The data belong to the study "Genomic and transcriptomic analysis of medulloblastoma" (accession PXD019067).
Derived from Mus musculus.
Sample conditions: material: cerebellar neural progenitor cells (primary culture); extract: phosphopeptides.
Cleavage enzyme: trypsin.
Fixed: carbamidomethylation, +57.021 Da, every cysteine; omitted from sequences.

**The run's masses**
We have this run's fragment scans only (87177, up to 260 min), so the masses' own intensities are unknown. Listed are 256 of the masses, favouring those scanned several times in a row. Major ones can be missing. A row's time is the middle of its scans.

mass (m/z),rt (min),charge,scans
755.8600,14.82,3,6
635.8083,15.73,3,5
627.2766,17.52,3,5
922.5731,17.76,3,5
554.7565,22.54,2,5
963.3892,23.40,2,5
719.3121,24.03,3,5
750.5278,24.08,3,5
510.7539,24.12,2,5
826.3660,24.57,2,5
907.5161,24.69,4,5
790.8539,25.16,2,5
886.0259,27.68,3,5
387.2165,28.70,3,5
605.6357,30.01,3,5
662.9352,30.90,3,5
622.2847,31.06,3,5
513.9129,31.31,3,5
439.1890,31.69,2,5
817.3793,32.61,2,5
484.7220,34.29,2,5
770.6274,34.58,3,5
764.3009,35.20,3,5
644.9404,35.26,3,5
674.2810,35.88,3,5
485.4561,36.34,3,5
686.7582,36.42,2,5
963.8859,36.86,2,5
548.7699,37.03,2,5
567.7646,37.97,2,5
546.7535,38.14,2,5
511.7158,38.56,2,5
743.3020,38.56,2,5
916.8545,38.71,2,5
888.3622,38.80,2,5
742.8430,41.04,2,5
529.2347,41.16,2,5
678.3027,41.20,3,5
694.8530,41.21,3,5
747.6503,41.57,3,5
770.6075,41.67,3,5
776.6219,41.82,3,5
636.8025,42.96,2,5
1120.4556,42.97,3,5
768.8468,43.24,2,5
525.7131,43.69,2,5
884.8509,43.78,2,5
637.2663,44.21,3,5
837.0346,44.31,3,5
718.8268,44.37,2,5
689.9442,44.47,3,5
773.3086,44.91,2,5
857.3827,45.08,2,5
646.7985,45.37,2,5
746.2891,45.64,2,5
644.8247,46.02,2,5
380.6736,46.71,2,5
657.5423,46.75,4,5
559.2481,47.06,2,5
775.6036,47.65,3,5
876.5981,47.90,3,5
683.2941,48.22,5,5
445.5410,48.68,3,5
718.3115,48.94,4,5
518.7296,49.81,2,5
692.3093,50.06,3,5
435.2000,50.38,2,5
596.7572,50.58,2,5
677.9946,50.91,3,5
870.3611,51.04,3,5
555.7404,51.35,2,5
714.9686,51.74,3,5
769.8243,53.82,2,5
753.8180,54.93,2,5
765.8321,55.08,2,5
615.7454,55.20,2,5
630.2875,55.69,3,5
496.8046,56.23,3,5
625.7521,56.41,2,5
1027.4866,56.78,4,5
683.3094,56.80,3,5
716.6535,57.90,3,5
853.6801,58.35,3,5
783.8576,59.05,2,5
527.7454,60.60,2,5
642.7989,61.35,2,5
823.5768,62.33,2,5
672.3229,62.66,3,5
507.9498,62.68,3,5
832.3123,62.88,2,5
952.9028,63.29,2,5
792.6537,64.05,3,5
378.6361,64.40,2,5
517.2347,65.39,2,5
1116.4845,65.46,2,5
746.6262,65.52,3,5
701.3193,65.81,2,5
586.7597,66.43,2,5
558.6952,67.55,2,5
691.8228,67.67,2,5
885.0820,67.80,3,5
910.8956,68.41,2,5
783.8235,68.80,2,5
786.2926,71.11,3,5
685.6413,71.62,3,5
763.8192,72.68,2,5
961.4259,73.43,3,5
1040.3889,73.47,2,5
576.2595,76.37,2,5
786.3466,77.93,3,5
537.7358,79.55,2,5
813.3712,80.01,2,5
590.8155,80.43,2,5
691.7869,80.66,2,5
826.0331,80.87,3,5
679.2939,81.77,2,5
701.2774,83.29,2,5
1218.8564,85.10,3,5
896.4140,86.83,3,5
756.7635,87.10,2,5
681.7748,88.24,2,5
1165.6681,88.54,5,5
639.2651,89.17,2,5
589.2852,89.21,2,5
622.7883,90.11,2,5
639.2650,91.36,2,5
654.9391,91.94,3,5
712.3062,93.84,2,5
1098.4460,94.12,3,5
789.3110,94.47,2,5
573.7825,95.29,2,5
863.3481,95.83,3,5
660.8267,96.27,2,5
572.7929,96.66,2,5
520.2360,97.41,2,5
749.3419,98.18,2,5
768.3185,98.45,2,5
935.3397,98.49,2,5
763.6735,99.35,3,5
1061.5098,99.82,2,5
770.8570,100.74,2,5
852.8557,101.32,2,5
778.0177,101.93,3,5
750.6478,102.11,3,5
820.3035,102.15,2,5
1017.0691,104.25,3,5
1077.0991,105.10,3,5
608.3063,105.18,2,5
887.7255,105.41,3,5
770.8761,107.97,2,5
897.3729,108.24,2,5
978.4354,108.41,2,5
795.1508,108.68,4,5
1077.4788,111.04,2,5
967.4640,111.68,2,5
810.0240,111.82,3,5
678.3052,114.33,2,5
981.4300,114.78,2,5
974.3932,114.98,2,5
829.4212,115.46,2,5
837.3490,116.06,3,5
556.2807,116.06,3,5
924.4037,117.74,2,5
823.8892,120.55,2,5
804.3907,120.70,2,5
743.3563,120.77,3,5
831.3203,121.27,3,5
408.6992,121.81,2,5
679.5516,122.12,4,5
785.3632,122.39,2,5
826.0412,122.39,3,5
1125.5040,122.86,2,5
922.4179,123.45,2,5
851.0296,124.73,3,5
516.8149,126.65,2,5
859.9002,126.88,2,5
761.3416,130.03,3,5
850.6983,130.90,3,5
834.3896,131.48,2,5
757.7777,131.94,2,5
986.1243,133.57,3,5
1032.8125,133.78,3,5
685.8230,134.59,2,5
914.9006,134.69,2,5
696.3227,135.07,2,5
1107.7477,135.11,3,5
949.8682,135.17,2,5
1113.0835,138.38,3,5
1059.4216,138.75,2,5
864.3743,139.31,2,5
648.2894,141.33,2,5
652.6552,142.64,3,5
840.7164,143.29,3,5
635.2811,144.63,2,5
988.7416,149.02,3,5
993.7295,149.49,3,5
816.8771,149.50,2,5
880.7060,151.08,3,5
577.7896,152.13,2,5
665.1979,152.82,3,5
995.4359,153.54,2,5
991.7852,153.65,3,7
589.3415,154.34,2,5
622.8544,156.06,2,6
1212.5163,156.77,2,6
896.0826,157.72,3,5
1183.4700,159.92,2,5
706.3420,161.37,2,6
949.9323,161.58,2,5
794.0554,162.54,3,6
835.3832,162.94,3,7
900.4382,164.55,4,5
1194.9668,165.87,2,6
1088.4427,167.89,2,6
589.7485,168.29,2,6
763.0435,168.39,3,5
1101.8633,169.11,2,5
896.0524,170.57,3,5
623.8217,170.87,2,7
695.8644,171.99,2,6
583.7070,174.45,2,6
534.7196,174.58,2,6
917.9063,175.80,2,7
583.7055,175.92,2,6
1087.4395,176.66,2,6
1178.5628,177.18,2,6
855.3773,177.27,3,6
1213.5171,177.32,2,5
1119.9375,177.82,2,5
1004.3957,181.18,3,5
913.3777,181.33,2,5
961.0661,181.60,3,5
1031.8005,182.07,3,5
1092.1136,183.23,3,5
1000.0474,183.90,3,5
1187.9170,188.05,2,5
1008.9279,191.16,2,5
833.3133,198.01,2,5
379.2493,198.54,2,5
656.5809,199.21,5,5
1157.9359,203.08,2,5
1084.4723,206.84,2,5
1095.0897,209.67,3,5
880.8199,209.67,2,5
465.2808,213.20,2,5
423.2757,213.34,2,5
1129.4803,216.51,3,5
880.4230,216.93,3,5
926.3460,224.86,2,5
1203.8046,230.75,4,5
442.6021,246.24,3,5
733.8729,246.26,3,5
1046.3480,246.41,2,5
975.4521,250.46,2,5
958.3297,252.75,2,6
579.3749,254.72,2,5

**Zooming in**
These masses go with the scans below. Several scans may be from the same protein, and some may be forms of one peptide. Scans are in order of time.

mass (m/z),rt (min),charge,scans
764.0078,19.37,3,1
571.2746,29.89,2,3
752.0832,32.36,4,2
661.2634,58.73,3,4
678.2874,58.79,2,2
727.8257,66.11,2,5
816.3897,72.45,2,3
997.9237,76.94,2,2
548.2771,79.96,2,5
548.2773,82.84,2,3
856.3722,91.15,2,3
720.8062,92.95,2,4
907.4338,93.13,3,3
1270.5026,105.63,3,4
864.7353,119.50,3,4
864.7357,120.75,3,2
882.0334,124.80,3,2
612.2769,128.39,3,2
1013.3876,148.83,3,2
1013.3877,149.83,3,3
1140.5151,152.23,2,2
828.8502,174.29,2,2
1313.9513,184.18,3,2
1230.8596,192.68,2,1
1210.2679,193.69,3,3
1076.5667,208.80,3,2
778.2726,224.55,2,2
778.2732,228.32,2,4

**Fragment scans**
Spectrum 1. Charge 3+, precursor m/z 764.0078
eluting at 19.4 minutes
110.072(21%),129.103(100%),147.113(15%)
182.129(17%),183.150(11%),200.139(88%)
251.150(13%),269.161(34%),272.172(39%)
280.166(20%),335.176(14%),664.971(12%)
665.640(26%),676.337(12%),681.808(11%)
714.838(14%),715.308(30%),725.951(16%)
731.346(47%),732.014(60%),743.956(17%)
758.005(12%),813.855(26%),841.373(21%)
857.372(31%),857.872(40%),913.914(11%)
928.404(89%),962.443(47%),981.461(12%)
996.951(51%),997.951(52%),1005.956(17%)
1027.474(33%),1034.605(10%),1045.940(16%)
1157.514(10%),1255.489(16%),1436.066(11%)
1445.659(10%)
Rank 1: AKS[Phospho]PISSGSSGSHVSGTSSSSGMK
P(correct): 90%
Alternatives: none found
Source protein: Mediator of RNA polymerase II transcription subunit 1 (Med1, Q925J9)
Peak labels: 110.072 (immonium H), 129.103 (y1-H2O), 147.113 (y1), 182.129 (b2-H2O), 200.139 (b2), 269.161 (b3-H3PO4), 335.176 (y3), 676.337 (b15-H3PO4++), 681.808 (b14++), 731.346 (parent-H3PO4+++), 758.005 (parent-H2O+++), 813.855 (y18++), 841.373 (y9), 857.372 (y19++), 857.872 (y19++ iso1), 913.914 (y20++), 928.404 (y10), 962.443 (y21++), 996.951 (y22-H3PO4++), 1027.474 (y11), 1045.940 (y22++)

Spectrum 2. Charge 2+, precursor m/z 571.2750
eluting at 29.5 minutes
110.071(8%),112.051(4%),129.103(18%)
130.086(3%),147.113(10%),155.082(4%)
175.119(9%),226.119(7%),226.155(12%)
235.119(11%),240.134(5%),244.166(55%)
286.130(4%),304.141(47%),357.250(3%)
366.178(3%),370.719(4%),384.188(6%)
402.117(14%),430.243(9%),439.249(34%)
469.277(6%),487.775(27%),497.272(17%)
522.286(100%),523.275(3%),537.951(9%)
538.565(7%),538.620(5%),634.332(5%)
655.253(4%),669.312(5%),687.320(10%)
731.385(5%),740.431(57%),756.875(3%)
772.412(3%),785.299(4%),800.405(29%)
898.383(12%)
Rank 1: S[Phospho]PHPQSALPK
P(correct): 99%
Alternatives: none found
Source protein: Myb-binding protein 1A (Mybbp1a, Q7TPV4)
Peak labels: 110.071 (immonium H), 129.103 (y1-H2O), 130.086 (y1-NH3), 147.113 (y1), 226.119 (int PQ), 226.155 (y2-H2O), 235.119 (int PH), 244.166 (y2), 304.141 (b3-H3PO4), 357.250 (y3), 370.719 (y7++), 384.188 (int PQSA), 402.117 (b3), 430.243 (y8-H2O++), 439.249 (y8++), 487.775 (y9++), 497.272 (int PQSAL), 522.286 (parent-H3PO4++), 687.320 (b7-H3PO4), 740.431 (y7), 785.299 (b7), 800.405 (b8-H3PO4), 898.383 (b8)

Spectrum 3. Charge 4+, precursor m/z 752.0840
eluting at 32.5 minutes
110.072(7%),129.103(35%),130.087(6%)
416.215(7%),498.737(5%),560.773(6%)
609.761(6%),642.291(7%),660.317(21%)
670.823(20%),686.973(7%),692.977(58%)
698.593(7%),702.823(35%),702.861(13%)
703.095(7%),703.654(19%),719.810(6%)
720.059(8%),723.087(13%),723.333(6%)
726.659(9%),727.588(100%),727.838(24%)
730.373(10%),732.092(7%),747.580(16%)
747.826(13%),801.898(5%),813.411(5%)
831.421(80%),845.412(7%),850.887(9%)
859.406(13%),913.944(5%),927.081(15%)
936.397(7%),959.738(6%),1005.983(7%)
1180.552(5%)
Rank 1: KADTEGKS[Phospho]PSHSSSNRPFT[Phospho]PPTSTGGSK
P(correct): 45%
Alternatives: KADTEGKS[Phospho]PSHSSS[Phospho]NRPFTPPTSTGGSK [20%]; KADTEGKS[Phospho]PSHSS[Phospho]SNRPFTPPTSTGGSK [15%]
Same sequence; the site is what is uncertain.
Source protein: Mediator of RNA polymerase II transcription subunit 1 (Med1, Q925J9)
Peak labels under the best match: 110.072 (immonium H), 129.103 (y1-H2O), 130.087 (y1-NH3), 416.215 (b4), 560.773 (b11-H3PO4++), 609.761 (b11++), 642.291 (y18+++), 703.654 (y20+++), 720.059 (y27++++), 727.588 (parent-H3PO4++++), 727.838 (parent-H3PO4++++ iso1), 730.373 (b7), 747.580 (parent-H2O++++), 747.826 (parent-NH3++++), 801.898 (y16-H3PO4++), 813.411 (y9-H2O), 831.421 (y9), 845.412 (y17-H3PO4++), 850.887 (y16++), 913.944 (y18-H3PO4++), 959.738 (y27+++), 1005.983 (y20-H3PO4++)

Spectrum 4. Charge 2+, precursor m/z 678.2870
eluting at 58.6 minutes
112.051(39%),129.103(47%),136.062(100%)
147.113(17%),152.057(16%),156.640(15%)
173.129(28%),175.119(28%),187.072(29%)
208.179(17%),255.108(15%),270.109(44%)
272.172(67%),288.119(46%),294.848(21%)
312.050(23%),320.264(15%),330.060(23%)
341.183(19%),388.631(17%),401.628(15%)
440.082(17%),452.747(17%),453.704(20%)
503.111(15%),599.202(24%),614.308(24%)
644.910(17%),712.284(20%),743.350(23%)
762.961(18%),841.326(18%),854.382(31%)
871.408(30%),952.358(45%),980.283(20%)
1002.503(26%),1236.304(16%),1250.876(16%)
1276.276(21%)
Rank 1: GETVQEICS[Phospho]PR
P(correct): 99%
Alternatives: none found
Source protein: Nuclear pore complex protein Nup98-Nup96 (Nup98, Q6PFD9)
Peak labels: 175.119 (y1), 187.072 (b2), 270.109 (b3-H2O), 272.172 (y2), 288.119 (b3), 599.202 (y4), 614.308 (y5-H3PO4), 712.284 (y5), 743.350 (y6-H3PO4), 841.326 (y6), 871.408 (y7-H3PO4), 952.358 (y7-NH3)

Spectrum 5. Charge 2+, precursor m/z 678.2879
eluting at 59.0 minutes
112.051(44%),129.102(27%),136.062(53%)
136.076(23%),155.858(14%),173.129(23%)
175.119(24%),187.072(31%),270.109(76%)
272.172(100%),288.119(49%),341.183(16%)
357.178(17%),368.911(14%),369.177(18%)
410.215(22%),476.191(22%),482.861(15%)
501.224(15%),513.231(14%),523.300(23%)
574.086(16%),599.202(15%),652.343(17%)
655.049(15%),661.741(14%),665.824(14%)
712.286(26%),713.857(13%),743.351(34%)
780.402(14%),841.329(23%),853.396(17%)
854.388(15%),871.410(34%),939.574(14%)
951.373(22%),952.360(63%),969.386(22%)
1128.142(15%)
Same precursor as scan 4 and at about the same time. Recurring here: that scan's b2, b3, y1, y2, y4, y5 and y6.
Rank 1: GETVQEICS[Phospho]PR
P(correct): 99%
Alternatives: none found
Source protein: Nuclear pore complex protein Nup98-Nup96 (Nup98, Q6PFD9)
Peak labels: 175.119 (y1), 187.072 (b2), 270.109 (b3-H2O), 272.172 (y2), 288.119 (b3), 357.178 (int VQE), 369.177 (b4-H2O), 476.191 (y7-H2O++), 501.224 (y4-H3PO4), 599.202 (y4), 712.286 (y5), 743.351 (y6-H3PO4), 841.329 (y6), 871.410 (y7-H3PO4), 951.373 (y7-H2O), 952.360 (y7-NH3), 969.386 (y7)

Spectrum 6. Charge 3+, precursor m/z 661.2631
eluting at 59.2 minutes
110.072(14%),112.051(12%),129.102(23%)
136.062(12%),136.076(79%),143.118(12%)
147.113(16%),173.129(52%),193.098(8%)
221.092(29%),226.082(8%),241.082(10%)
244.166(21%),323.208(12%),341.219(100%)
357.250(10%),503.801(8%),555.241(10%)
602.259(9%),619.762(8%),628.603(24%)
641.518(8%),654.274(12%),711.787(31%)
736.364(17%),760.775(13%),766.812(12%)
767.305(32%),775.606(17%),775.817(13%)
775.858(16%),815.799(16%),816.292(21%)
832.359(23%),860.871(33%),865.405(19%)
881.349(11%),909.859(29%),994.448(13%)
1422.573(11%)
Rank 1: YGLQDS[Phospho]DEEEEEHPPK
P(correct): 99%
Alternatives: none found
Source protein: Nuclear pore complex protein Nup98-Nup96 (Nup98, Q6PFD9)
Peak labels: 110.072 (immonium H), 129.102 (y1-H2O), 136.076 (immonium Y), 147.113 (y1), 193.098 (a2), 221.092 (b2), 244.166 (y2), 323.208 (y3-H2O), 341.219 (y3), 619.762 (y10++), 628.603 (parent-H3PO4+++), 654.274 (y11-H3PO4++), 711.787 (y12-H3PO4++), 736.364 (y6), 760.775 (y12++), 775.817 (y13-H3PO4++), 815.799 (y13-H2O++), 816.292 (y13-NH3++), 832.359 (y14-H3PO4++), 860.871 (y15-H3PO4++), 865.405 (y7), 881.349 (y14++), 909.859 (y15++), 994.448 (y8), 1422.573 (y12-H3PO4)

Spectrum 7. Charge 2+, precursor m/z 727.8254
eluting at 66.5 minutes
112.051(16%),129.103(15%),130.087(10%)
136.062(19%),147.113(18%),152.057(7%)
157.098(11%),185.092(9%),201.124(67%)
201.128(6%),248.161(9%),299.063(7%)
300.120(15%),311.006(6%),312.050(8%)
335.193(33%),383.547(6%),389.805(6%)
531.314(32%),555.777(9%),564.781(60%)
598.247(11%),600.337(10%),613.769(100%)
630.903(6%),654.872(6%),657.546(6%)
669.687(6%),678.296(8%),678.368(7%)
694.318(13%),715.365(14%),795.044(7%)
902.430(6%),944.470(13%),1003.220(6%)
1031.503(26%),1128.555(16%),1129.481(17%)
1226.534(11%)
Rank 1: DIPSDTQS[Phospho]PVSTK
P(correct): 95%
Alternatives: none found
Source protein: Myb-binding protein 1A (Mybbp1a, Q7TPV4)
Peak labels: 129.103 (y1-H2O), 130.087 (y1-NH3), 147.113 (y1), 157.098 (int PS-CO), 185.092 (int PS), 201.124 (a2), 248.161 (y2), 300.120 (int PSD), 335.193 (y3), 531.314 (y5), 564.781 (y11-H3PO4++), 600.337 (y6-H3PO4), 613.769 (y11++), 944.470 (y9-H3PO4), 1031.503 (y10-H3PO4), 1128.555 (y11-H3PO4), 1129.481 (y10), 1226.534 (y11)

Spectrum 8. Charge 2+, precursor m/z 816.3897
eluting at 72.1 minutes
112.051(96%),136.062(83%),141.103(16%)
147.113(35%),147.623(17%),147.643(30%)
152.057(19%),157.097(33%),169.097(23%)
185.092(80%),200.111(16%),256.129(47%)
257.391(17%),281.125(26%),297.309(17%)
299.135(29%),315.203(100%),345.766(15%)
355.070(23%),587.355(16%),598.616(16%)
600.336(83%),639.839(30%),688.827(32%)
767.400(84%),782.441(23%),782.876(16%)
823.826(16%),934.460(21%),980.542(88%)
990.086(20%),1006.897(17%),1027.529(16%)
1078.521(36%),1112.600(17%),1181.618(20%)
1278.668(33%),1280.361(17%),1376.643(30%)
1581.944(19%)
Rank 1: SPAPSNPTLS[Phospho]PSTPAK
P(correct): 98%
Alternatives: none found
Source protein: Myb-binding protein 1A (Mybbp1a, Q7TPV4)
Peak labels: 141.103 (int PA-CO), 147.113 (y1), 157.097 (a2), 169.097 (int PA), 185.092 (b2), 256.129 (b3), 281.125 (int PSN-H2O), 299.135 (int PSN), 315.203 (y3), 600.336 (y6), 639.839 (y13-H3PO4++), 688.827 (y13++), 767.400 (parent-H3PO4++), 782.441 (y8-H3PO4), 934.460 (b10-H3PO4), 980.542 (y10-H3PO4), 1078.521 (y10), 1181.618 (y12-H3PO4), 1278.668 (y13-H3PO4), 1376.643 (y13)

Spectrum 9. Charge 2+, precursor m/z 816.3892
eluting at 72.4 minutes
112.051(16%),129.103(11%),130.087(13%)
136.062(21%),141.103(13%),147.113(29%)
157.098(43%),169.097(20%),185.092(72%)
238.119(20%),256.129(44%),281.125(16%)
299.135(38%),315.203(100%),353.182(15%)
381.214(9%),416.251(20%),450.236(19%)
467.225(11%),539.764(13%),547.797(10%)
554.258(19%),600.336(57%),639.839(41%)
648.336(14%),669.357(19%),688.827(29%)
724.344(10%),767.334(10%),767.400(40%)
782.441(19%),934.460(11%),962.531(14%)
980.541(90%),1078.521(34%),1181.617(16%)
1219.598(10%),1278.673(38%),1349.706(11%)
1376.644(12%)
Same precursor as scan 8 and at about the same time. Recurring here: that scan's b2, b3, y1, y3, y6, y10, y13 and y13++.
Rank 1: SPAPSNPTLS[Phospho]PSTPAK
P(correct): 99%
Alternatives: none found
Source protein: Myb-binding protein 1A (Mybbp1a, Q7TPV4)
Peak labels: 129.103 (y1-H2O), 130.087 (y1-NH3), 141.103 (int PA-CO), 147.113 (y1), 157.098 (a2), 169.097 (int PA), 185.092 (b2), 238.119 (b3-H2O), 256.129 (b3), 281.125 (int PSN-H2O), 299.135 (int PSN), 315.203 (y3), 353.182 (b4), 416.251 (y4), 467.225 (int PAPSN), 539.764 (y10++), 547.797 (y11-H3PO4++), 554.258 (b6), 600.336 (y6), 639.839 (y13-H3PO4++), 669.357 (y7-H3PO4), 688.827 (y13++), 724.344 (y14++), 767.334 (y7), 767.400 (parent-H3PO4++), 782.441 (y8-H3PO4), 934.460 (b10-H3PO4), 980.541 (y10-H3PO4), 1078.521 (y10), 1181.617 (y12-H3PO4), 1219.598 (b13-H3PO4), 1278.673 (y13-H3PO4), 1349.706 (y14-H3PO4), 1376.644 (y13)

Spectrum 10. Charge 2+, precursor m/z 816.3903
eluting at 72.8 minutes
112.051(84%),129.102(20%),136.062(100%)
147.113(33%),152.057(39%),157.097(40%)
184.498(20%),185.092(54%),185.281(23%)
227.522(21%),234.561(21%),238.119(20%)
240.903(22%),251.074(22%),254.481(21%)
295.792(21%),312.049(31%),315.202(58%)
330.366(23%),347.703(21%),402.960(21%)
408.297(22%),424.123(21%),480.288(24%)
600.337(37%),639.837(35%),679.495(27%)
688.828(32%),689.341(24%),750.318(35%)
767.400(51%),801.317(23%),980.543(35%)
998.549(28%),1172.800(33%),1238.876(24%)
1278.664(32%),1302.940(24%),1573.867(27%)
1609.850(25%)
Same precursor as scan 8. A modification may sit on another residue here, which would move the fragments between the two sites. Recurring here: scan 8's b2, y1, y3, y6 and y13++.
Rank 1: SPAPS[Phospho]NPTLSPSTPAK
P(correct): 75%
Alternatives: SPAPSNPTLS[Phospho]PSTPAK [15%]
Same sequence; the site is what is uncertain.
Source protein: Myb-binding protein 1A (Mybbp1a, Q7TPV4)
Peak labels under the best match: 129.102 (y1-H2O), 147.113 (y1), 157.097 (a2), 185.092 (b2), 238.119 (b3-H2O), 315.202 (y3), 600.337 (y6), 639.837 (y13-H3PO4++), 688.828 (y13++), 767.400 (parent-H3PO4++), 980.543 (y10-H2O), 998.549 (y10), 1278.664 (y13-H3PO4)

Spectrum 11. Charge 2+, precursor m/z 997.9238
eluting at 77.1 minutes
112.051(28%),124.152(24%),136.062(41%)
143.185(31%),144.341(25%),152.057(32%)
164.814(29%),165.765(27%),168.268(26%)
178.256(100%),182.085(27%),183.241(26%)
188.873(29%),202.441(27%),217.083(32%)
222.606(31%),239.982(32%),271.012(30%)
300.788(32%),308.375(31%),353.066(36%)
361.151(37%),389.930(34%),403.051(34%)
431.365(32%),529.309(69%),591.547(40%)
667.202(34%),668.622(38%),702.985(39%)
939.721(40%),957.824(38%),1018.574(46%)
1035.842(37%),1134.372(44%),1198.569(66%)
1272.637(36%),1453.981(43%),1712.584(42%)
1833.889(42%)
Rank 1: SENVEGT[Phospho]PAEDGAEPGSLR
P(correct): 45%
Alternatives: S[Phospho]ENVEGTPAEDGAEPGSLR [15%]
Same sequence; the site is what is uncertain.
Source protein: DNA topoisomerase 2-alpha (Top2a, Q01320), if the peptide is right
Peak labels under the best match: 217.083 (b2), 529.309 (y5), 1198.569 (y12)

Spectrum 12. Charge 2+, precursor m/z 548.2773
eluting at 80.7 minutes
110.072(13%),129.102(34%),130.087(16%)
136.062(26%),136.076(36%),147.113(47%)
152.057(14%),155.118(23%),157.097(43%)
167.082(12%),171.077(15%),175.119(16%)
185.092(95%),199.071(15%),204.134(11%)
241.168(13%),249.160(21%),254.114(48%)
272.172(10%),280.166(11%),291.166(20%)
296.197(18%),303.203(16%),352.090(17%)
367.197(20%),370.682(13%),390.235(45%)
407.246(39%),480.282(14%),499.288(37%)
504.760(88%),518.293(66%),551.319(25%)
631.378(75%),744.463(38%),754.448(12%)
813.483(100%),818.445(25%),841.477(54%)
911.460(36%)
Rank 1: SPS[Phospho]LLQSGVK
P(correct): 99%
Alternatives: none found
Source protein: Myb-binding protein 1A (Mybbp1a, Q7TPV4)
Peak labels: 129.102 (y1-H2O), 130.087 (y1-NH3), 147.113 (y1), 157.097 (a2), 167.082 (b2-H2O), 185.092 (b2), 254.114 (b3-H3PO4), 303.203 (y3), 352.090 (b3), 367.197 (b4-H3PO4), 390.235 (y4), 407.246 (y8-H3PO4++), 480.282 (b5-H3PO4), 499.288 (parent-H3PO4++), 504.760 (y9++), 518.293 (y5), 631.378 (y6), 744.463 (y7), 813.483 (y8-H3PO4), 911.460 (y8)

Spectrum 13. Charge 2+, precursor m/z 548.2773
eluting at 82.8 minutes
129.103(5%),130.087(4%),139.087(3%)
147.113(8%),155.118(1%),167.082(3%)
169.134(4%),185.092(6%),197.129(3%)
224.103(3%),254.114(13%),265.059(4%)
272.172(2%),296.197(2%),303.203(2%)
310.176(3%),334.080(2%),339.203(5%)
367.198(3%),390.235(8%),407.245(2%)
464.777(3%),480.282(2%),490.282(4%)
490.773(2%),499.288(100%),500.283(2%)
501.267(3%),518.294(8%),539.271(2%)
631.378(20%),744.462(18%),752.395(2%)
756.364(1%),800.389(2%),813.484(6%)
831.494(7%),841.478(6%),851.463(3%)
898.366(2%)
The same precursor as scan 12, but 2 min later. A modification may sit on another residue here, which would move the fragments between the two sites. Shared peaks include that scan's y1, y3, y4, y5, y6 and y7.
Rank 1: S[Phospho]PSLLQSGVK
P(correct): 99%
Alternatives: none found
Source protein: Myb-binding protein 1A (Mybbp1a, Q7TPV4)
Peak labels: 129.103 (y1-H2O), 130.087 (y1-NH3), 147.113 (y1), 167.082 (b2-H3PO4), 185.092 (int PS), 254.114 (b3-H3PO4), 265.059 (b2), 303.203 (y3), 334.080 (b3-H2O), 367.198 (b4-H3PO4), 390.235 (y4), 407.245 (y8-H2O++), 464.777 (y9++), 480.282 (b5-H3PO4), 499.288 (parent-H3PO4++), 500.283 (y5-H2O), 501.267 (y5-NH3), 518.294 (y5), 539.271 (parent-H2O++), 631.378 (y6), 744.462 (y7), 752.395 (b8-H3PO4), 813.484 (y8-H2O), 831.494 (y8), 851.463 (b9-H3PO4)

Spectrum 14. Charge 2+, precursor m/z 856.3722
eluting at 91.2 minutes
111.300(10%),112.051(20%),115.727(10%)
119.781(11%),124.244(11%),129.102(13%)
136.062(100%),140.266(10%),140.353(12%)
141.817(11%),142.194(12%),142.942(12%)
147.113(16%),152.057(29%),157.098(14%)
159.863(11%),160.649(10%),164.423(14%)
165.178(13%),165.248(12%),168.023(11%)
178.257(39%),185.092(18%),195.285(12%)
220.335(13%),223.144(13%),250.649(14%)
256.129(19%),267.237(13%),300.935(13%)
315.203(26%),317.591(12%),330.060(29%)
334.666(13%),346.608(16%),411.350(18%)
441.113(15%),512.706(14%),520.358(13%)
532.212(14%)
Rank 1: SPAPSNPTLS[Phospho]PST[Phospho]PAK
P(correct): 25%
Alternatives: SPAPS[Phospho]NPTLS[Phospho]PSTPAK [20%]; SPAPS[Phospho]NPTLSPST[Phospho]PAK [10%]; SPAPSNPTLS[Phospho]PS[Phospho]TPAK [10%]
Same sequence; the site is what is uncertain.
Source protein: Myb-binding protein 1A (Mybbp1a, Q7TPV4), if the peptide is right
Peak labels under the best match: 129.102 (y1-H2O), 147.113 (y1), 157.098 (a2), 185.092 (b2), 256.129 (b3), 315.203 (y3)

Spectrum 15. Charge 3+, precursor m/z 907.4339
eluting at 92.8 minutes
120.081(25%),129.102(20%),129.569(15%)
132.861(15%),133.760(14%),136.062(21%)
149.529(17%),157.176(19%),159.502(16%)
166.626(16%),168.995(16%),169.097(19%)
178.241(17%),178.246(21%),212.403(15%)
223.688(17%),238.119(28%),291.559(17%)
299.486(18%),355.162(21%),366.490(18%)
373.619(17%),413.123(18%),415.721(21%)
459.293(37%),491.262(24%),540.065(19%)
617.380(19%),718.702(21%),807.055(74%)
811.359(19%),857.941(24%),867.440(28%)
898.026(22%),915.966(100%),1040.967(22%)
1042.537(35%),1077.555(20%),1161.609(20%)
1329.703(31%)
Rank 1: DS[Phospho]VPASPGVPAADFPAETEQSKPSKK
P(correct): 30%
Alternatives: DSVPAS[Phospho]PGVPAADFPAETEQSKPSKK [30%]
Same sequence; the site is what is uncertain.
Source protein: DNA topoisomerase 2-alpha (Top2a, Q01320), if the peptide is right
Peak labels under the best match: 120.081 (immonium F), 129.102 (y1-H2O), 355.162 (int PAAD), 459.293 (y4), 867.440 (y16++), 915.966 (y17++), 1042.537 (y20++), 1161.609 (y10), 1329.703 (y12)

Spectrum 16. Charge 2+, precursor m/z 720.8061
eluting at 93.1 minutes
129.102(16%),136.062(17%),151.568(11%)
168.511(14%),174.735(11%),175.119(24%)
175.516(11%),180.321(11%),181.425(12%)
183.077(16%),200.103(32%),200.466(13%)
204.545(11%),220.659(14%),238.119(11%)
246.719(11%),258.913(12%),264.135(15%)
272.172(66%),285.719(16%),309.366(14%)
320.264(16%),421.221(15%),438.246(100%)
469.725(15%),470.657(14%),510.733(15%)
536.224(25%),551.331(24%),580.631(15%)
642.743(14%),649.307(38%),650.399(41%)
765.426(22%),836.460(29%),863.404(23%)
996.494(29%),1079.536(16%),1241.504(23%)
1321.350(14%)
Rank 1: AQM[Oxidation]CADVLPS[Phospho]PR
P(correct): 99%
Alternatives: none found
Source protein: DNA topoisomerase 2-alpha (Top2a, Q01320)
Peak labels: 175.119 (y1), 183.077 (b2-NH3), 200.103 (b2), 272.172 (y2), 438.246 (y4-H3PO4), 536.224 (y4), 551.331 (y5-H3PO4), 649.307 (y5), 650.399 (y6-H3PO4), 765.426 (y7-H3PO4), 836.460 (y8-H3PO4), 863.404 (y7), 996.494 (y9-H3PO4), 1241.504 (y10)

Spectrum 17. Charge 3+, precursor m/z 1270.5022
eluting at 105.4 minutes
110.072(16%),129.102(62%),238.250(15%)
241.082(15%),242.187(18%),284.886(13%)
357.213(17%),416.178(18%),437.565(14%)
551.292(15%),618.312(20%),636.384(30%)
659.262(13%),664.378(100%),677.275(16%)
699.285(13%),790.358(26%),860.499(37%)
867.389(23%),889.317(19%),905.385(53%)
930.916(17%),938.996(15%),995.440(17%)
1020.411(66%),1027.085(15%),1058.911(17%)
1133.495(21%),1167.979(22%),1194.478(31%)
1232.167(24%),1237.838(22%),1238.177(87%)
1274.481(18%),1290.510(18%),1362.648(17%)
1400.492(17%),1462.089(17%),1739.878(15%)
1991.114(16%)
Rank 1: LKDLGHPVEEEDES[Phospho]GDQEDDDDEIDDGDKDQDI
P(correct): 90%
Alternatives: none found
Source protein: General vesicular transport factor p115 (Uso1, Q9Z1Z0)
Peak labels: 110.072 (immonium H), 242.187 (b2), 357.213 (b3), 416.178 (int DGDK), 618.312 (y5), 636.384 (a6), 664.378 (b6), 699.285 (int PVEEED), 790.358 (y7), 860.499 (b8), 905.385 (y8), 930.916 (b17-H3PO4++), 995.440 (b18-H3PO4++), 1020.411 (y9), 1133.495 (y10), 1167.979 (b21-H3PO4++), 1237.838 (parent-H3PO4+++), 1238.177 (parent-H3PO4+++ iso1), 1274.481 (b22++), 1362.648 (b12)

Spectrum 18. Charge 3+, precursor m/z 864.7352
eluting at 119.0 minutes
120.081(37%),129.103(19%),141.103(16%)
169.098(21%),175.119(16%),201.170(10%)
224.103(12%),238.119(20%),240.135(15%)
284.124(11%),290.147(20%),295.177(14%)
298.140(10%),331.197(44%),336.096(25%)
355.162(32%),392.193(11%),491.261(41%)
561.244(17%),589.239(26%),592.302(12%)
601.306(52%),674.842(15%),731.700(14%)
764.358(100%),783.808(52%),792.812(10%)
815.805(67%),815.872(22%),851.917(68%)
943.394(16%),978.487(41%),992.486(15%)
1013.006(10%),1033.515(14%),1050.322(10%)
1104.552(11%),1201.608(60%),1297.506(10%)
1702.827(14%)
Rank 1: DSVPAS[Phospho]PGVPAADFPAETEQSKPSK
P(correct): 85%
Alternatives: DS[Phospho]VPASPGVPAADFPAETEQSKPSK [5%]
Same sequence; the site is what is uncertain.
Source protein: DNA topoisomerase 2-alpha (Top2a, Q01320)
Peak labels under the best match: 120.081 (immonium F), 129.103 (y1-H2O), 240.135 (int PAA), 284.124 (b3-H2O), 298.140 (int PAE), 331.197 (y3), 336.096 (int PAS[Phospho]), 355.162 (int PAAD), 589.239 (int PAS[Phospho]PGV), 592.302 (y11-H2O++), 601.306 (y11++), 674.842 (y12++), 764.358 (y22+++), 851.917 (y16++), 978.487 (y19++), 1013.006 (y20-H3PO4++), 1033.515 (y9), 1104.552 (y10), 1201.608 (y11), 1702.827 (y16)

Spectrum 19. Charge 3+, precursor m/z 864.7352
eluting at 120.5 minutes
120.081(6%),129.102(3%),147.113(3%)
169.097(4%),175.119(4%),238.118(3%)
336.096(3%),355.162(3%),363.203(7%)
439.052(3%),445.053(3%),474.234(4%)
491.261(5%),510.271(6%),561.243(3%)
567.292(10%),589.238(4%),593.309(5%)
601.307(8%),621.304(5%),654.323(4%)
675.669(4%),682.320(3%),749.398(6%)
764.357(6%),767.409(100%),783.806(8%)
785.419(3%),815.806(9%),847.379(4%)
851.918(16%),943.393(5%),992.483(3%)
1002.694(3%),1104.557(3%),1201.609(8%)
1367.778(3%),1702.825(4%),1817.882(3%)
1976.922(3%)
The same precursor as scan 18, but 2 min later. Shared peaks include scan 18's y10, y11, y11++, y16, y16++ and y22+++.
Rank 1: DSVPAS[Phospho]PGVPAADFPAETEQSKPSK
P(correct): 50%
Alternatives: DS[Phospho]VPASPGVPAADFPAETEQSKPSK [5%]
Same sequence; the site is what is uncertain.
Source protein: DNA topoisomerase 2-alpha (Top2a, Q01320), if the peptide is right
Peak labels under the best match: 120.081 (immonium F), 129.102 (y1-H2O), 147.113 (y1), 601.307 (y11++), 764.357 (y22+++), 785.419 (y7-H2O), 851.918 (y16++), 1104.557 (y10), 1201.609 (y11), 1702.825 (y16)

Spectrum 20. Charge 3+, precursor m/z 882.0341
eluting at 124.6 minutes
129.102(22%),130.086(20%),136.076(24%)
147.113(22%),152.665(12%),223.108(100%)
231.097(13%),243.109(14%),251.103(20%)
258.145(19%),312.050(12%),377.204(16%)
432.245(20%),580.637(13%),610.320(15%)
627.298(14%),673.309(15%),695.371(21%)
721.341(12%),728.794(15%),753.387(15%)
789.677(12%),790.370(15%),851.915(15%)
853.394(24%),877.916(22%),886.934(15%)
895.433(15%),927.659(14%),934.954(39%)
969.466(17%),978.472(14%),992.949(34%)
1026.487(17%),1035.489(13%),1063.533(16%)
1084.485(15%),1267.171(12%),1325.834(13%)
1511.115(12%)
Rank 1: SYQNS[Phospho]PSS[Phospho]EDGIRPLPEYSTEK
P(correct): 90%
Alternatives: SYQNS[Phospho]PS[Phospho]SEDGIRPLPEYSTEK [10%]
Same sequence; the site is what is uncertain.
Source protein: Mediator of RNA polymerase II transcription subunit 1 (Med1, Q925J9)
Peak labels under the best match: 129.102 (y1-H2O), 130.086 (y1-NH3), 136.076 (immonium Y), 147.113 (y1), 223.108 (a2), 231.097 (int TE), 243.109 (int QN), 251.103 (b2), 258.145 (y2-H2O), 377.204 (y3), 610.320 (y10++), 627.298 (y5), 695.371 (y12++), 851.915 (y15-H3PO4++), 853.394 (y7), 895.433 (y16-H3PO4++), 992.949 (y17++), 1063.533 (y9), 1084.485 (y19-H3PO4++)

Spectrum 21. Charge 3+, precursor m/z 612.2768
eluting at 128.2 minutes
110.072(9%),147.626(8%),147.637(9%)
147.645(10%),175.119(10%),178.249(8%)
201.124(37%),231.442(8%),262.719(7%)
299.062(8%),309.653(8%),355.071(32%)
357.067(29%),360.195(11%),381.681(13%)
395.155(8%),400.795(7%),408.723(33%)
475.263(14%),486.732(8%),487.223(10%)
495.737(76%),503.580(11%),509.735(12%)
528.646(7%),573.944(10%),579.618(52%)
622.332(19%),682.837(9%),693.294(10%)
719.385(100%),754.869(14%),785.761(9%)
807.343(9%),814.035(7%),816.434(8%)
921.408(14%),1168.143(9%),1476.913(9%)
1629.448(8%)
Rank 1: DLGSHDNLS[Phospho]PPFVNSR
P(correct): 85%
Alternatives: none found
Source protein: Transcription factor 4 (Tcf4, Q60722)
Peak labels: 110.072 (immonium H), 175.119 (y1), 201.124 (a2), 360.195 (y6++), 408.723 (y7++), 475.263 (y4), 509.735 (b10-H3PO4++), 579.618 (parent-H3PO4+++), 622.332 (y5), 682.837 (y12-H3PO4++), 719.385 (y6), 754.869 (y14-H3PO4++), 816.434 (y7), 921.408 (b9-H3PO4)

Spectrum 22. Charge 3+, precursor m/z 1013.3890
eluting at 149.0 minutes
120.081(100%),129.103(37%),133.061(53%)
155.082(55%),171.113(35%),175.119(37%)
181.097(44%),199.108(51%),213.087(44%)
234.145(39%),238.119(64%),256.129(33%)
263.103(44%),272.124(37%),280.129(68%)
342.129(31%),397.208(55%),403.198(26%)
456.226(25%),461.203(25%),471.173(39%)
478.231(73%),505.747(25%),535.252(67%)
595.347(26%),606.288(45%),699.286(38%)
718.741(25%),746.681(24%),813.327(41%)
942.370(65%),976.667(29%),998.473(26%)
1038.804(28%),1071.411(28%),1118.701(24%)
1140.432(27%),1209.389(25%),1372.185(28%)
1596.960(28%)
Rank 1: VPDEEENEESDTETSTSDS[Phospho]AAEAGPTFN
P(correct): 30%
Alternatives: VPDEEENEESDTETSTS[Phospho]DSAAEAGPTFN [15%]; VPDEEENEESDTETS[Phospho]TSDSAAEAGPTFN [15%]; VPDEEENEES[Phospho]DTETSTSDSAAEAGPTFN [10%]
Same sequence; the site is what is uncertain.
Source protein: DNA topoisomerase 2-alpha (Top2a, Q01320), if the peptide is right
Peak labels under the best match: 120.081 (immonium F), 133.061 (y1), 155.082 (int GP), 171.113 (int PT-CO), 181.097 (int PT-H2O), 199.108 (int PT), 213.087 (int PD), 238.119 (int GPT-H2O), 256.129 (int GPT), 263.103 (y2-NH3), 272.124 (int AAE), 280.129 (y2), 342.129 (int PDE), 403.198 (int GPTF), 461.203 (y4-NH3), 471.173 (int PDEE), 478.231 (y4), 535.252 (y5), 606.288 (y6), 699.286 (b6), 813.327 (b7), 942.370 (b8), 1071.411 (b9), 1140.432 (b10-H2O)

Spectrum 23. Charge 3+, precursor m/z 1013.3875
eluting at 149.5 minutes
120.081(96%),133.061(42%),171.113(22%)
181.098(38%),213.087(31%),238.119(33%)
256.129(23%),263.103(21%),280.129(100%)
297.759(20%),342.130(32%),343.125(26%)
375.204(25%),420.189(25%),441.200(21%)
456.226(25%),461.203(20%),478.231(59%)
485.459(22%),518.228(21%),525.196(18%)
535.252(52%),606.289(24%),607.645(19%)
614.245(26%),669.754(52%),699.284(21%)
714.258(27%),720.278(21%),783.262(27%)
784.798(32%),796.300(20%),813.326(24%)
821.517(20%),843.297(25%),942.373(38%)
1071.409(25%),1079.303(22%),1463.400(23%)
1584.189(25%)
Rank 1: VPDEEENEESDTETSTSDS[Phospho]AAEAGPTFN
P(correct): 25%
Alternatives: VPDEEENEESDTETSTS[Phospho]DSAAEAGPTFN [20%]; VPDEEENEESDTETS[Phospho]TSDSAAEAGPTFN [15%]; VPDEEENEES[Phospho]DTETSTSDSAAEAGPTFN [10%]
Same sequence; the site is what is uncertain.
Source protein: DNA topoisomerase 2-alpha (Top2a, Q01320), if the peptide is right
Peak labels under the best match: 120.081 (immonium F), 133.061 (y1), 213.087 (int PD), 238.119 (int GPT-H2O), 256.129 (int GPT), 263.103 (y2-NH3), 280.129 (y2), 342.130 (int PDE), 441.200 (b4), 461.203 (y4-NH3), 478.231 (y4), 518.228 (y5-NH3), 535.252 (y5), 606.289 (y6), 699.284 (b6), 714.258 (int PDEEEN), 796.300 (b7-NH3), 813.326 (b7), 942.373 (b8), 1071.409 (b9)

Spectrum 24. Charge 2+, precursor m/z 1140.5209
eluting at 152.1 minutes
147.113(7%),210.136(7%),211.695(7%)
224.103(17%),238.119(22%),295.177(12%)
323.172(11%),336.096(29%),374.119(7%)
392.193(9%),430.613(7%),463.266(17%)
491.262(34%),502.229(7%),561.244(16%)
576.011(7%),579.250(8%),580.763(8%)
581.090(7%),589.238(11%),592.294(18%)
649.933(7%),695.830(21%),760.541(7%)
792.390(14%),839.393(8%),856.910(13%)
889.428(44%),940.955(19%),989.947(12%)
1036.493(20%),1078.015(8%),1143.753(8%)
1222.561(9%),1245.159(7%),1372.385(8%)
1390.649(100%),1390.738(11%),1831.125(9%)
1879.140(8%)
Rank 1: DSVPAS[Phospho]PGVPAADFPAETEQSK
P(correct): 90%
Alternatives: none found
Source protein: DNA topoisomerase 2-alpha (Top2a, Q01320)
Peak labels: 147.113 (y1), 336.096 (int PAS[Phospho]), 502.229 (int PAADF), 589.238 (int PAS[Phospho]PGV), 592.294 (y5), 695.830 (y13++), 792.390 (b9-H3PO4), 856.910 (y17-H3PO4++), 889.428 (y8), 940.955 (y19-H3PO4++), 989.947 (y19++), 1036.493 (y9), 1222.561 (y11), 1390.649 (y13)

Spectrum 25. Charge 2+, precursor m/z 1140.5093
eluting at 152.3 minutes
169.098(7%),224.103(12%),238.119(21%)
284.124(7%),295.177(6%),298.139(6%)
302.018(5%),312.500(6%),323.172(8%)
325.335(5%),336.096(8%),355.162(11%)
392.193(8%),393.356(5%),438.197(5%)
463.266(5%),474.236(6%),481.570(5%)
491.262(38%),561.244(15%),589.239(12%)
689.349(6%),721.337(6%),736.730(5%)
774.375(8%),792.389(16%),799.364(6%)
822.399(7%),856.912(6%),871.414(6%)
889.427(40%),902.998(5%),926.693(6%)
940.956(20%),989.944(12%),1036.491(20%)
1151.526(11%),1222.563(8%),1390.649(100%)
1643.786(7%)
Same precursor as scan 24 and at about the same time. The peaks in common include scan 24's y8, y9, y11, y13 and y19++.
Rank 1: DSVPAS[Phospho]PGVPAADFPAETEQSK
P(correct): 90%
Alternatives: none found
Source protein: DNA topoisomerase 2-alpha (Top2a, Q01320)
Peak labels: 169.098 (int PA), 284.124 (b3-H2O), 298.139 (int PAE), 336.096 (int PAS[Phospho]), 355.162 (int PAAD), 589.239 (int PAS[Phospho]PGV), 721.337 (y6), 822.399 (y16++), 856.912 (y17-H3PO4++), 871.414 (y8-H2O), 889.427 (y8), 940.956 (y19-H3PO4++), 989.944 (y19++), 1036.491 (y9), 1151.526 (y10), 1222.563 (y11), 1390.649 (y13), 1643.786 (y16)

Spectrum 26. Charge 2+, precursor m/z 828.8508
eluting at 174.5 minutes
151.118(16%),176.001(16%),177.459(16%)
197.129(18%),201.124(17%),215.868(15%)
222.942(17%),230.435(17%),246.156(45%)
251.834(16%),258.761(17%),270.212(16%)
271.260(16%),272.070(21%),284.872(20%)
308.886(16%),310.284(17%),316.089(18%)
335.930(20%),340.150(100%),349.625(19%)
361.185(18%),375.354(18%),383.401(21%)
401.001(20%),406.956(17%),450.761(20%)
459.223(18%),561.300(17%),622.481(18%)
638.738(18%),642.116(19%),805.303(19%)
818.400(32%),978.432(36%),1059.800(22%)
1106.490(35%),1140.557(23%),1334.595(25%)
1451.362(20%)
Rank 1: [Acetyl]-S[Phospho]LDIQCEQLSDAR
P(correct): 99%
Alternatives: none found
Source protein: Ribonuclease inhibitor (Rnh1, Q91VI7)
Peak labels: 246.156 (y2), 340.150 (b3-H3PO4), 361.185 (y3), 561.300 (y5), 818.400 (y7), 978.432 (y8), 1106.490 (y9), 1334.595 (y11)

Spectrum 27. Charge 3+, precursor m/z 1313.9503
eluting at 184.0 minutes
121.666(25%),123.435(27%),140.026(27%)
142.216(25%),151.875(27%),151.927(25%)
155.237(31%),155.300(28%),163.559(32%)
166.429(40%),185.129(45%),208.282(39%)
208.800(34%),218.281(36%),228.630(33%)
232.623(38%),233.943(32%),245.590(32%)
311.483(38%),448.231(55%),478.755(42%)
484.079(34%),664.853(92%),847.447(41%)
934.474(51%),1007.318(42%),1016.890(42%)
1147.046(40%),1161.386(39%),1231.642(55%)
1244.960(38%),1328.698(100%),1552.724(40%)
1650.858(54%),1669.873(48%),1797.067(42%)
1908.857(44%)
Rank 1: ALASIYSPDHTNNSFSSNPSTPVGS[Phospho]PPSLSAGTAVWSR
P(correct): 40%
Alternatives: ALASIYS[Phospho]PDHTNNSFSSNPSTPVGSPPSLSAGTAVWSR [10%]
Same sequence; the site is what is uncertain.
Source protein: Transcription factor 4 (Tcf4, Q60722), if the peptide is right
Peak labels under the best match: 185.129 (b2), 448.231 (y3), 664.853 (y13++), 847.447 (y8), 934.474 (y9), 1231.642 (y12), 1328.698 (y13), 1552.724 (y15), 1650.858 (y17-H3PO4)

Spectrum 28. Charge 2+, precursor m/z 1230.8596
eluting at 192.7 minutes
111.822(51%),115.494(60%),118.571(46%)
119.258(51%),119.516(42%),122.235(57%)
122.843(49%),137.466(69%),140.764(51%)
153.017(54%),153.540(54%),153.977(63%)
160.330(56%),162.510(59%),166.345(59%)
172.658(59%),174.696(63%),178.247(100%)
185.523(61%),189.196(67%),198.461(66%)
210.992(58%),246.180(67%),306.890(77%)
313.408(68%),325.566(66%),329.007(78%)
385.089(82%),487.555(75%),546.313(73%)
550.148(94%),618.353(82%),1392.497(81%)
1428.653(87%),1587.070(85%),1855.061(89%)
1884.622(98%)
Rank 1: no reliable match

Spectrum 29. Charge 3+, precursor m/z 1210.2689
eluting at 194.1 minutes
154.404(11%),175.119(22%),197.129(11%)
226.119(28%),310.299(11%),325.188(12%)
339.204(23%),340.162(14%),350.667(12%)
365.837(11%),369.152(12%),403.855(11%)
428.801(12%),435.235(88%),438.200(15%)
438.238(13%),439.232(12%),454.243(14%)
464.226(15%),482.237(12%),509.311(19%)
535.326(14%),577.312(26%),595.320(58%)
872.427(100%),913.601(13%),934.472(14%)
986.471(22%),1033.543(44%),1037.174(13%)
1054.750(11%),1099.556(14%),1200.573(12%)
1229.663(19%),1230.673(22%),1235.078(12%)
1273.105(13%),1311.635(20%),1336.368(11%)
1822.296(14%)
Rank 1: GSHSLLPNQVPVPQLPVQSATS[Phospho]PDLNPPQDPYR
P(correct): 70%
Alternatives: GSHSLLPNQVPVPQLPVQSAT[Phospho]SPDLNPPQDPYR [10%]; GSHSLLPNQVPVPQLPVQS[Phospho]ATSPDLNPPQDPYR [10%]
Same sequence; the site is what is uncertain.
Source protein: Transcription factor 4 (Tcf4, Q60722)
Peak labels under the best match: 175.119 (y1), 197.129 (int VP), 226.119 (int PQ), 325.188 (int LPN), 339.204 (int PQL), 340.162 (int PNQ), 369.152 (b4), 435.235 (y3), 438.200 (int PPQD), 439.232 (int PNQV), 454.243 (a5), 464.226 (b5-H2O), 482.237 (b5), 535.326 (int PVPQL), 577.312 (b6-H2O), 595.320 (b6), 872.427 (y7), 934.472 (b9), 986.471 (y8), 1033.543 (b10), 1099.556 (y9), 1200.573 (y21++), 1229.663 (b12), 1230.673 (b12 iso1), 1311.635 (y11)

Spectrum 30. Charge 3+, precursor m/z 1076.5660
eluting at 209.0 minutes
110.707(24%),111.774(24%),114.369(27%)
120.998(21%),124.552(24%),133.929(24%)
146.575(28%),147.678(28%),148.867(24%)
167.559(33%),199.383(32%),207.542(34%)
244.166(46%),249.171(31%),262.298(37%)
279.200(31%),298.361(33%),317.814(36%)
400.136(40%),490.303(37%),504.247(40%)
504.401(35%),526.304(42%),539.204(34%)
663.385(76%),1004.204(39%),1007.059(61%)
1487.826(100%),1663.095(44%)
Rank 1: TPSPSS[Phospho]PPLLSAPPALFPTEEVLRPPPQPK
P(correct): 15%
Alternatives: TPS[Phospho]PSSPPLLSAPPALFPTEEVLRPPPQPK [15%]; T[Phospho]PSPSSPPLLSAPPALFPTEEVLRPPPQPK [15%]; TPSPSSPPLLS[Phospho]APPALFPTEEVLRPPPQPK [5%]
Same sequence; the site is what is uncertain.
Source protein: Lysine-specific demethylase 4B (Kdm4b, Q91VY5), if the peptide is right
Peak labels under the best match: 244.166 (y2), 526.304 (int PPALF), 663.385 (y6), 1007.059 (y18++), 1487.826 (y13)

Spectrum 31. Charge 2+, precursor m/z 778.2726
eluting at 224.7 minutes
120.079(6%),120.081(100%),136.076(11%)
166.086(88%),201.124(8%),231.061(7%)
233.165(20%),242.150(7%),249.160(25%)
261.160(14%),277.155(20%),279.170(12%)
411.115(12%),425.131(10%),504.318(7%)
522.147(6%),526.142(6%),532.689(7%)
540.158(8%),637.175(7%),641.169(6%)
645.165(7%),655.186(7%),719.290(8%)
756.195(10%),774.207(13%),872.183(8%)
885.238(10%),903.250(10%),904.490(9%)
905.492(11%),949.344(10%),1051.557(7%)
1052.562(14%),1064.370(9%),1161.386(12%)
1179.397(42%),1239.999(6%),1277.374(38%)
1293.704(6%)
Rank 1: YLEES[Phospho]DDDDDLF
P(correct): 99%
Alternatives: none found
Source protein: DNA topoisomerase 2-alpha (Top2a, Q01320)
Peak labels: 120.081 (immonium F), 136.076 (immonium Y), 166.086 (y1), 231.061 (int DD), 249.160 (a2), 261.160 (y2-H2O), 277.155 (b2), 279.170 (y2), 719.290 (b6-H3PO4), 949.344 (b8-H3PO4), 1064.370 (b9-H3PO4), 1179.397 (b10-H3PO4), 1277.374 (b10)

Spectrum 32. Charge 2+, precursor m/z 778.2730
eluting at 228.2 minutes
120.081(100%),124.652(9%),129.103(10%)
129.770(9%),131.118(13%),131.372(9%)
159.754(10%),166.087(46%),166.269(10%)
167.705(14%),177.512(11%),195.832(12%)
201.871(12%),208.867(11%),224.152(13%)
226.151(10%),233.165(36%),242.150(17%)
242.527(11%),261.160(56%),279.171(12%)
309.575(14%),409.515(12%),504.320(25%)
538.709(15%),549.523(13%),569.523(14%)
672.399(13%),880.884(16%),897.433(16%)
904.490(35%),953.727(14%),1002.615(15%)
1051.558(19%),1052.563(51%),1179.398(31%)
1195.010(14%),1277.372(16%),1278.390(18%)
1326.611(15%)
The same precursor as scan 31, but 3 min later. Shared peaks include scan 31's b10, y1 and y2.
Rank 1: YLEES[Phospho]DDDDDLF
P(correct): 60%
Alternatives: none found
Source protein: DNA topoisomerase 2-alpha (Top2a, Q01320), if the peptide is right
Peak labels: 120.081 (immonium F), 166.087 (y1), 261.160 (y2-H2O), 279.171 (y2), 1179.398 (b10-H3PO4), 1277.372 (b10)

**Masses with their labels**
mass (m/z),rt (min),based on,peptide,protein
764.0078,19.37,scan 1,AKS[Phospho]PISSGSSGSHVSGTSSSSGMK,Med1
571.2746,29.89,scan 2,S[Phospho]PHPQSALPK,Mybbp1a
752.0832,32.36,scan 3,KADTEGKS[Phospho]PSHSSSNRPFT[Phospho]PPTSTGGSK (site uncertain),Med1
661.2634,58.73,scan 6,YGLQDS[Phospho]DEEEEEHPPK,Nup98
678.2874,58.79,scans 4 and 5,GETVQEICS[Phospho]PR,Nup98
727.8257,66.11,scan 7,DIPSDTQS[Phospho]PVSTK,Mybbp1a
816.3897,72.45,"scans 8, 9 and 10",SPAPSNPTLS[Phospho]PSTPAK,Mybbp1a
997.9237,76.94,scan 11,SENVEGT[Phospho]PAEDGAEPGSLR (only a guess),"Top2a, if the peptide is right"
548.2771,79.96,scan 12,SPS[Phospho]LLQSGVK,Mybbp1a
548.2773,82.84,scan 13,S[Phospho]PSLLQSGVK,Mybbp1a
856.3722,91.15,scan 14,SPAPSNPTLS[Phospho]PST[Phospho]PAK (only a guess),"Mybbp1a, if the peptide is right"
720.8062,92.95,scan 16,AQM[Oxidation]CADVLPS[Phospho]PR,Top2a
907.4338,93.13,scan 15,DS[Phospho]VPASPGVPAADFPAETEQSKPSKK (only a guess),"Top2a, if the peptide is right"
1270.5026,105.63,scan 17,LKDLGHPVEEEDES[Phospho]GDQEDDDDEIDDGDKDQDI,Uso1
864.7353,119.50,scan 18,DSVPAS[Phospho]PGVPAADFPAETEQSKPSK (site uncertain),Top2a
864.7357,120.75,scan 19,DSVPAS[Phospho]PGVPAADFPAETEQSKPSK (uncertain),"Top2a, if the peptide is right"
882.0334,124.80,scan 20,SYQNS[Phospho]PSS[Phospho]EDGIRPLPEYSTEK (site uncertain),Med1
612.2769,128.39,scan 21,DLGSHDNLS[Phospho]PPFVNSR,Tcf4
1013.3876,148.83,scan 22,VPDEEENEESDTETSTSDS[Phospho]AAEAGPTFN (only a guess),"Top2a, if the peptide is right"
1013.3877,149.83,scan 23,VPDEEENEESDTETSTSDS[Phospho]AAEAGPTFN (only a guess),"Top2a, if the peptide is right"
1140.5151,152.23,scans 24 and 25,DSVPAS[Phospho]PGVPAADFPAETEQSK,Top2a
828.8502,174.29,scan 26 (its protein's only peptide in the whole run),[Acetyl]-S[Phospho]LDIQCEQLSDAR,Rnh1 (rests on one peptide)
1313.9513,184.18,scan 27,ALASIYSPDHTNNSFSSNPSTPVGS[Phospho]PPSLSAGTAVWSR (only a guess),"Tcf4, if the peptide is right"
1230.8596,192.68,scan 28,unassigned,-
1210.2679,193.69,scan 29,GSHSLLPNQVPVPQLPVQSATS[Phospho]PDLNPPQDPYR (site uncertain),Tcf4
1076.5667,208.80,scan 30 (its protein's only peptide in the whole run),TPSPSS[Phospho]PPLLSAPPALFPTEEVLRPPPQPK (only a guess),"Kdm4b, if the peptide is right (rests on one peptide)"
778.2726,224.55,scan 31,YLEES[Phospho]DDDDDLF,Top2a
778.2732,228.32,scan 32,YLEES[Phospho]DDDDDLF (uncertain),"Top2a, if the peptide is right"

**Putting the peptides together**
- Scans 1, 3 and 20: 3 peptides of Mediator of RNA polymerase II transcription subunit 1 (Med1, Q925J9). These scans cover residues 1014-1041, 1223-1246 and 1477-1498 of its 1575 residues.
- Scans 2, 7, 8, 9, 10, 12 and 13: 4 peptides of Myb-binding protein 1A (Mybbp1a, Q7TPV4). These scans cover residues 1157-1169, 1244-1259, 1303-1312 and 1323-1332 of its 1344 residues. Scan 14 may belong here too.
- Scans 4, 5 and 6: 2 peptides of Nuclear pore complex protein Nup98-Nup96 (Nup98, Q6PFD9). These scans cover residues 883-898 and 1019-1029 of its 1816 residues.
- Scans 16, 18, 24, 25 and 31: 4 peptides of DNA topoisomerase 2-alpha (Top2a, Q01320). These scans cover residues 1202-1213, 1383-1407 and 1517-1528 of its 1528 residues. Scans 11, 15, 19, 22, 23 and 32 may belong here too.
- Scans 21 and 29: 2 peptides of Transcription factor 4 (Tcf4, Q60722). These scans cover residues 84-99 and 462-494 of its 670 residues. Scan 27 may belong here too.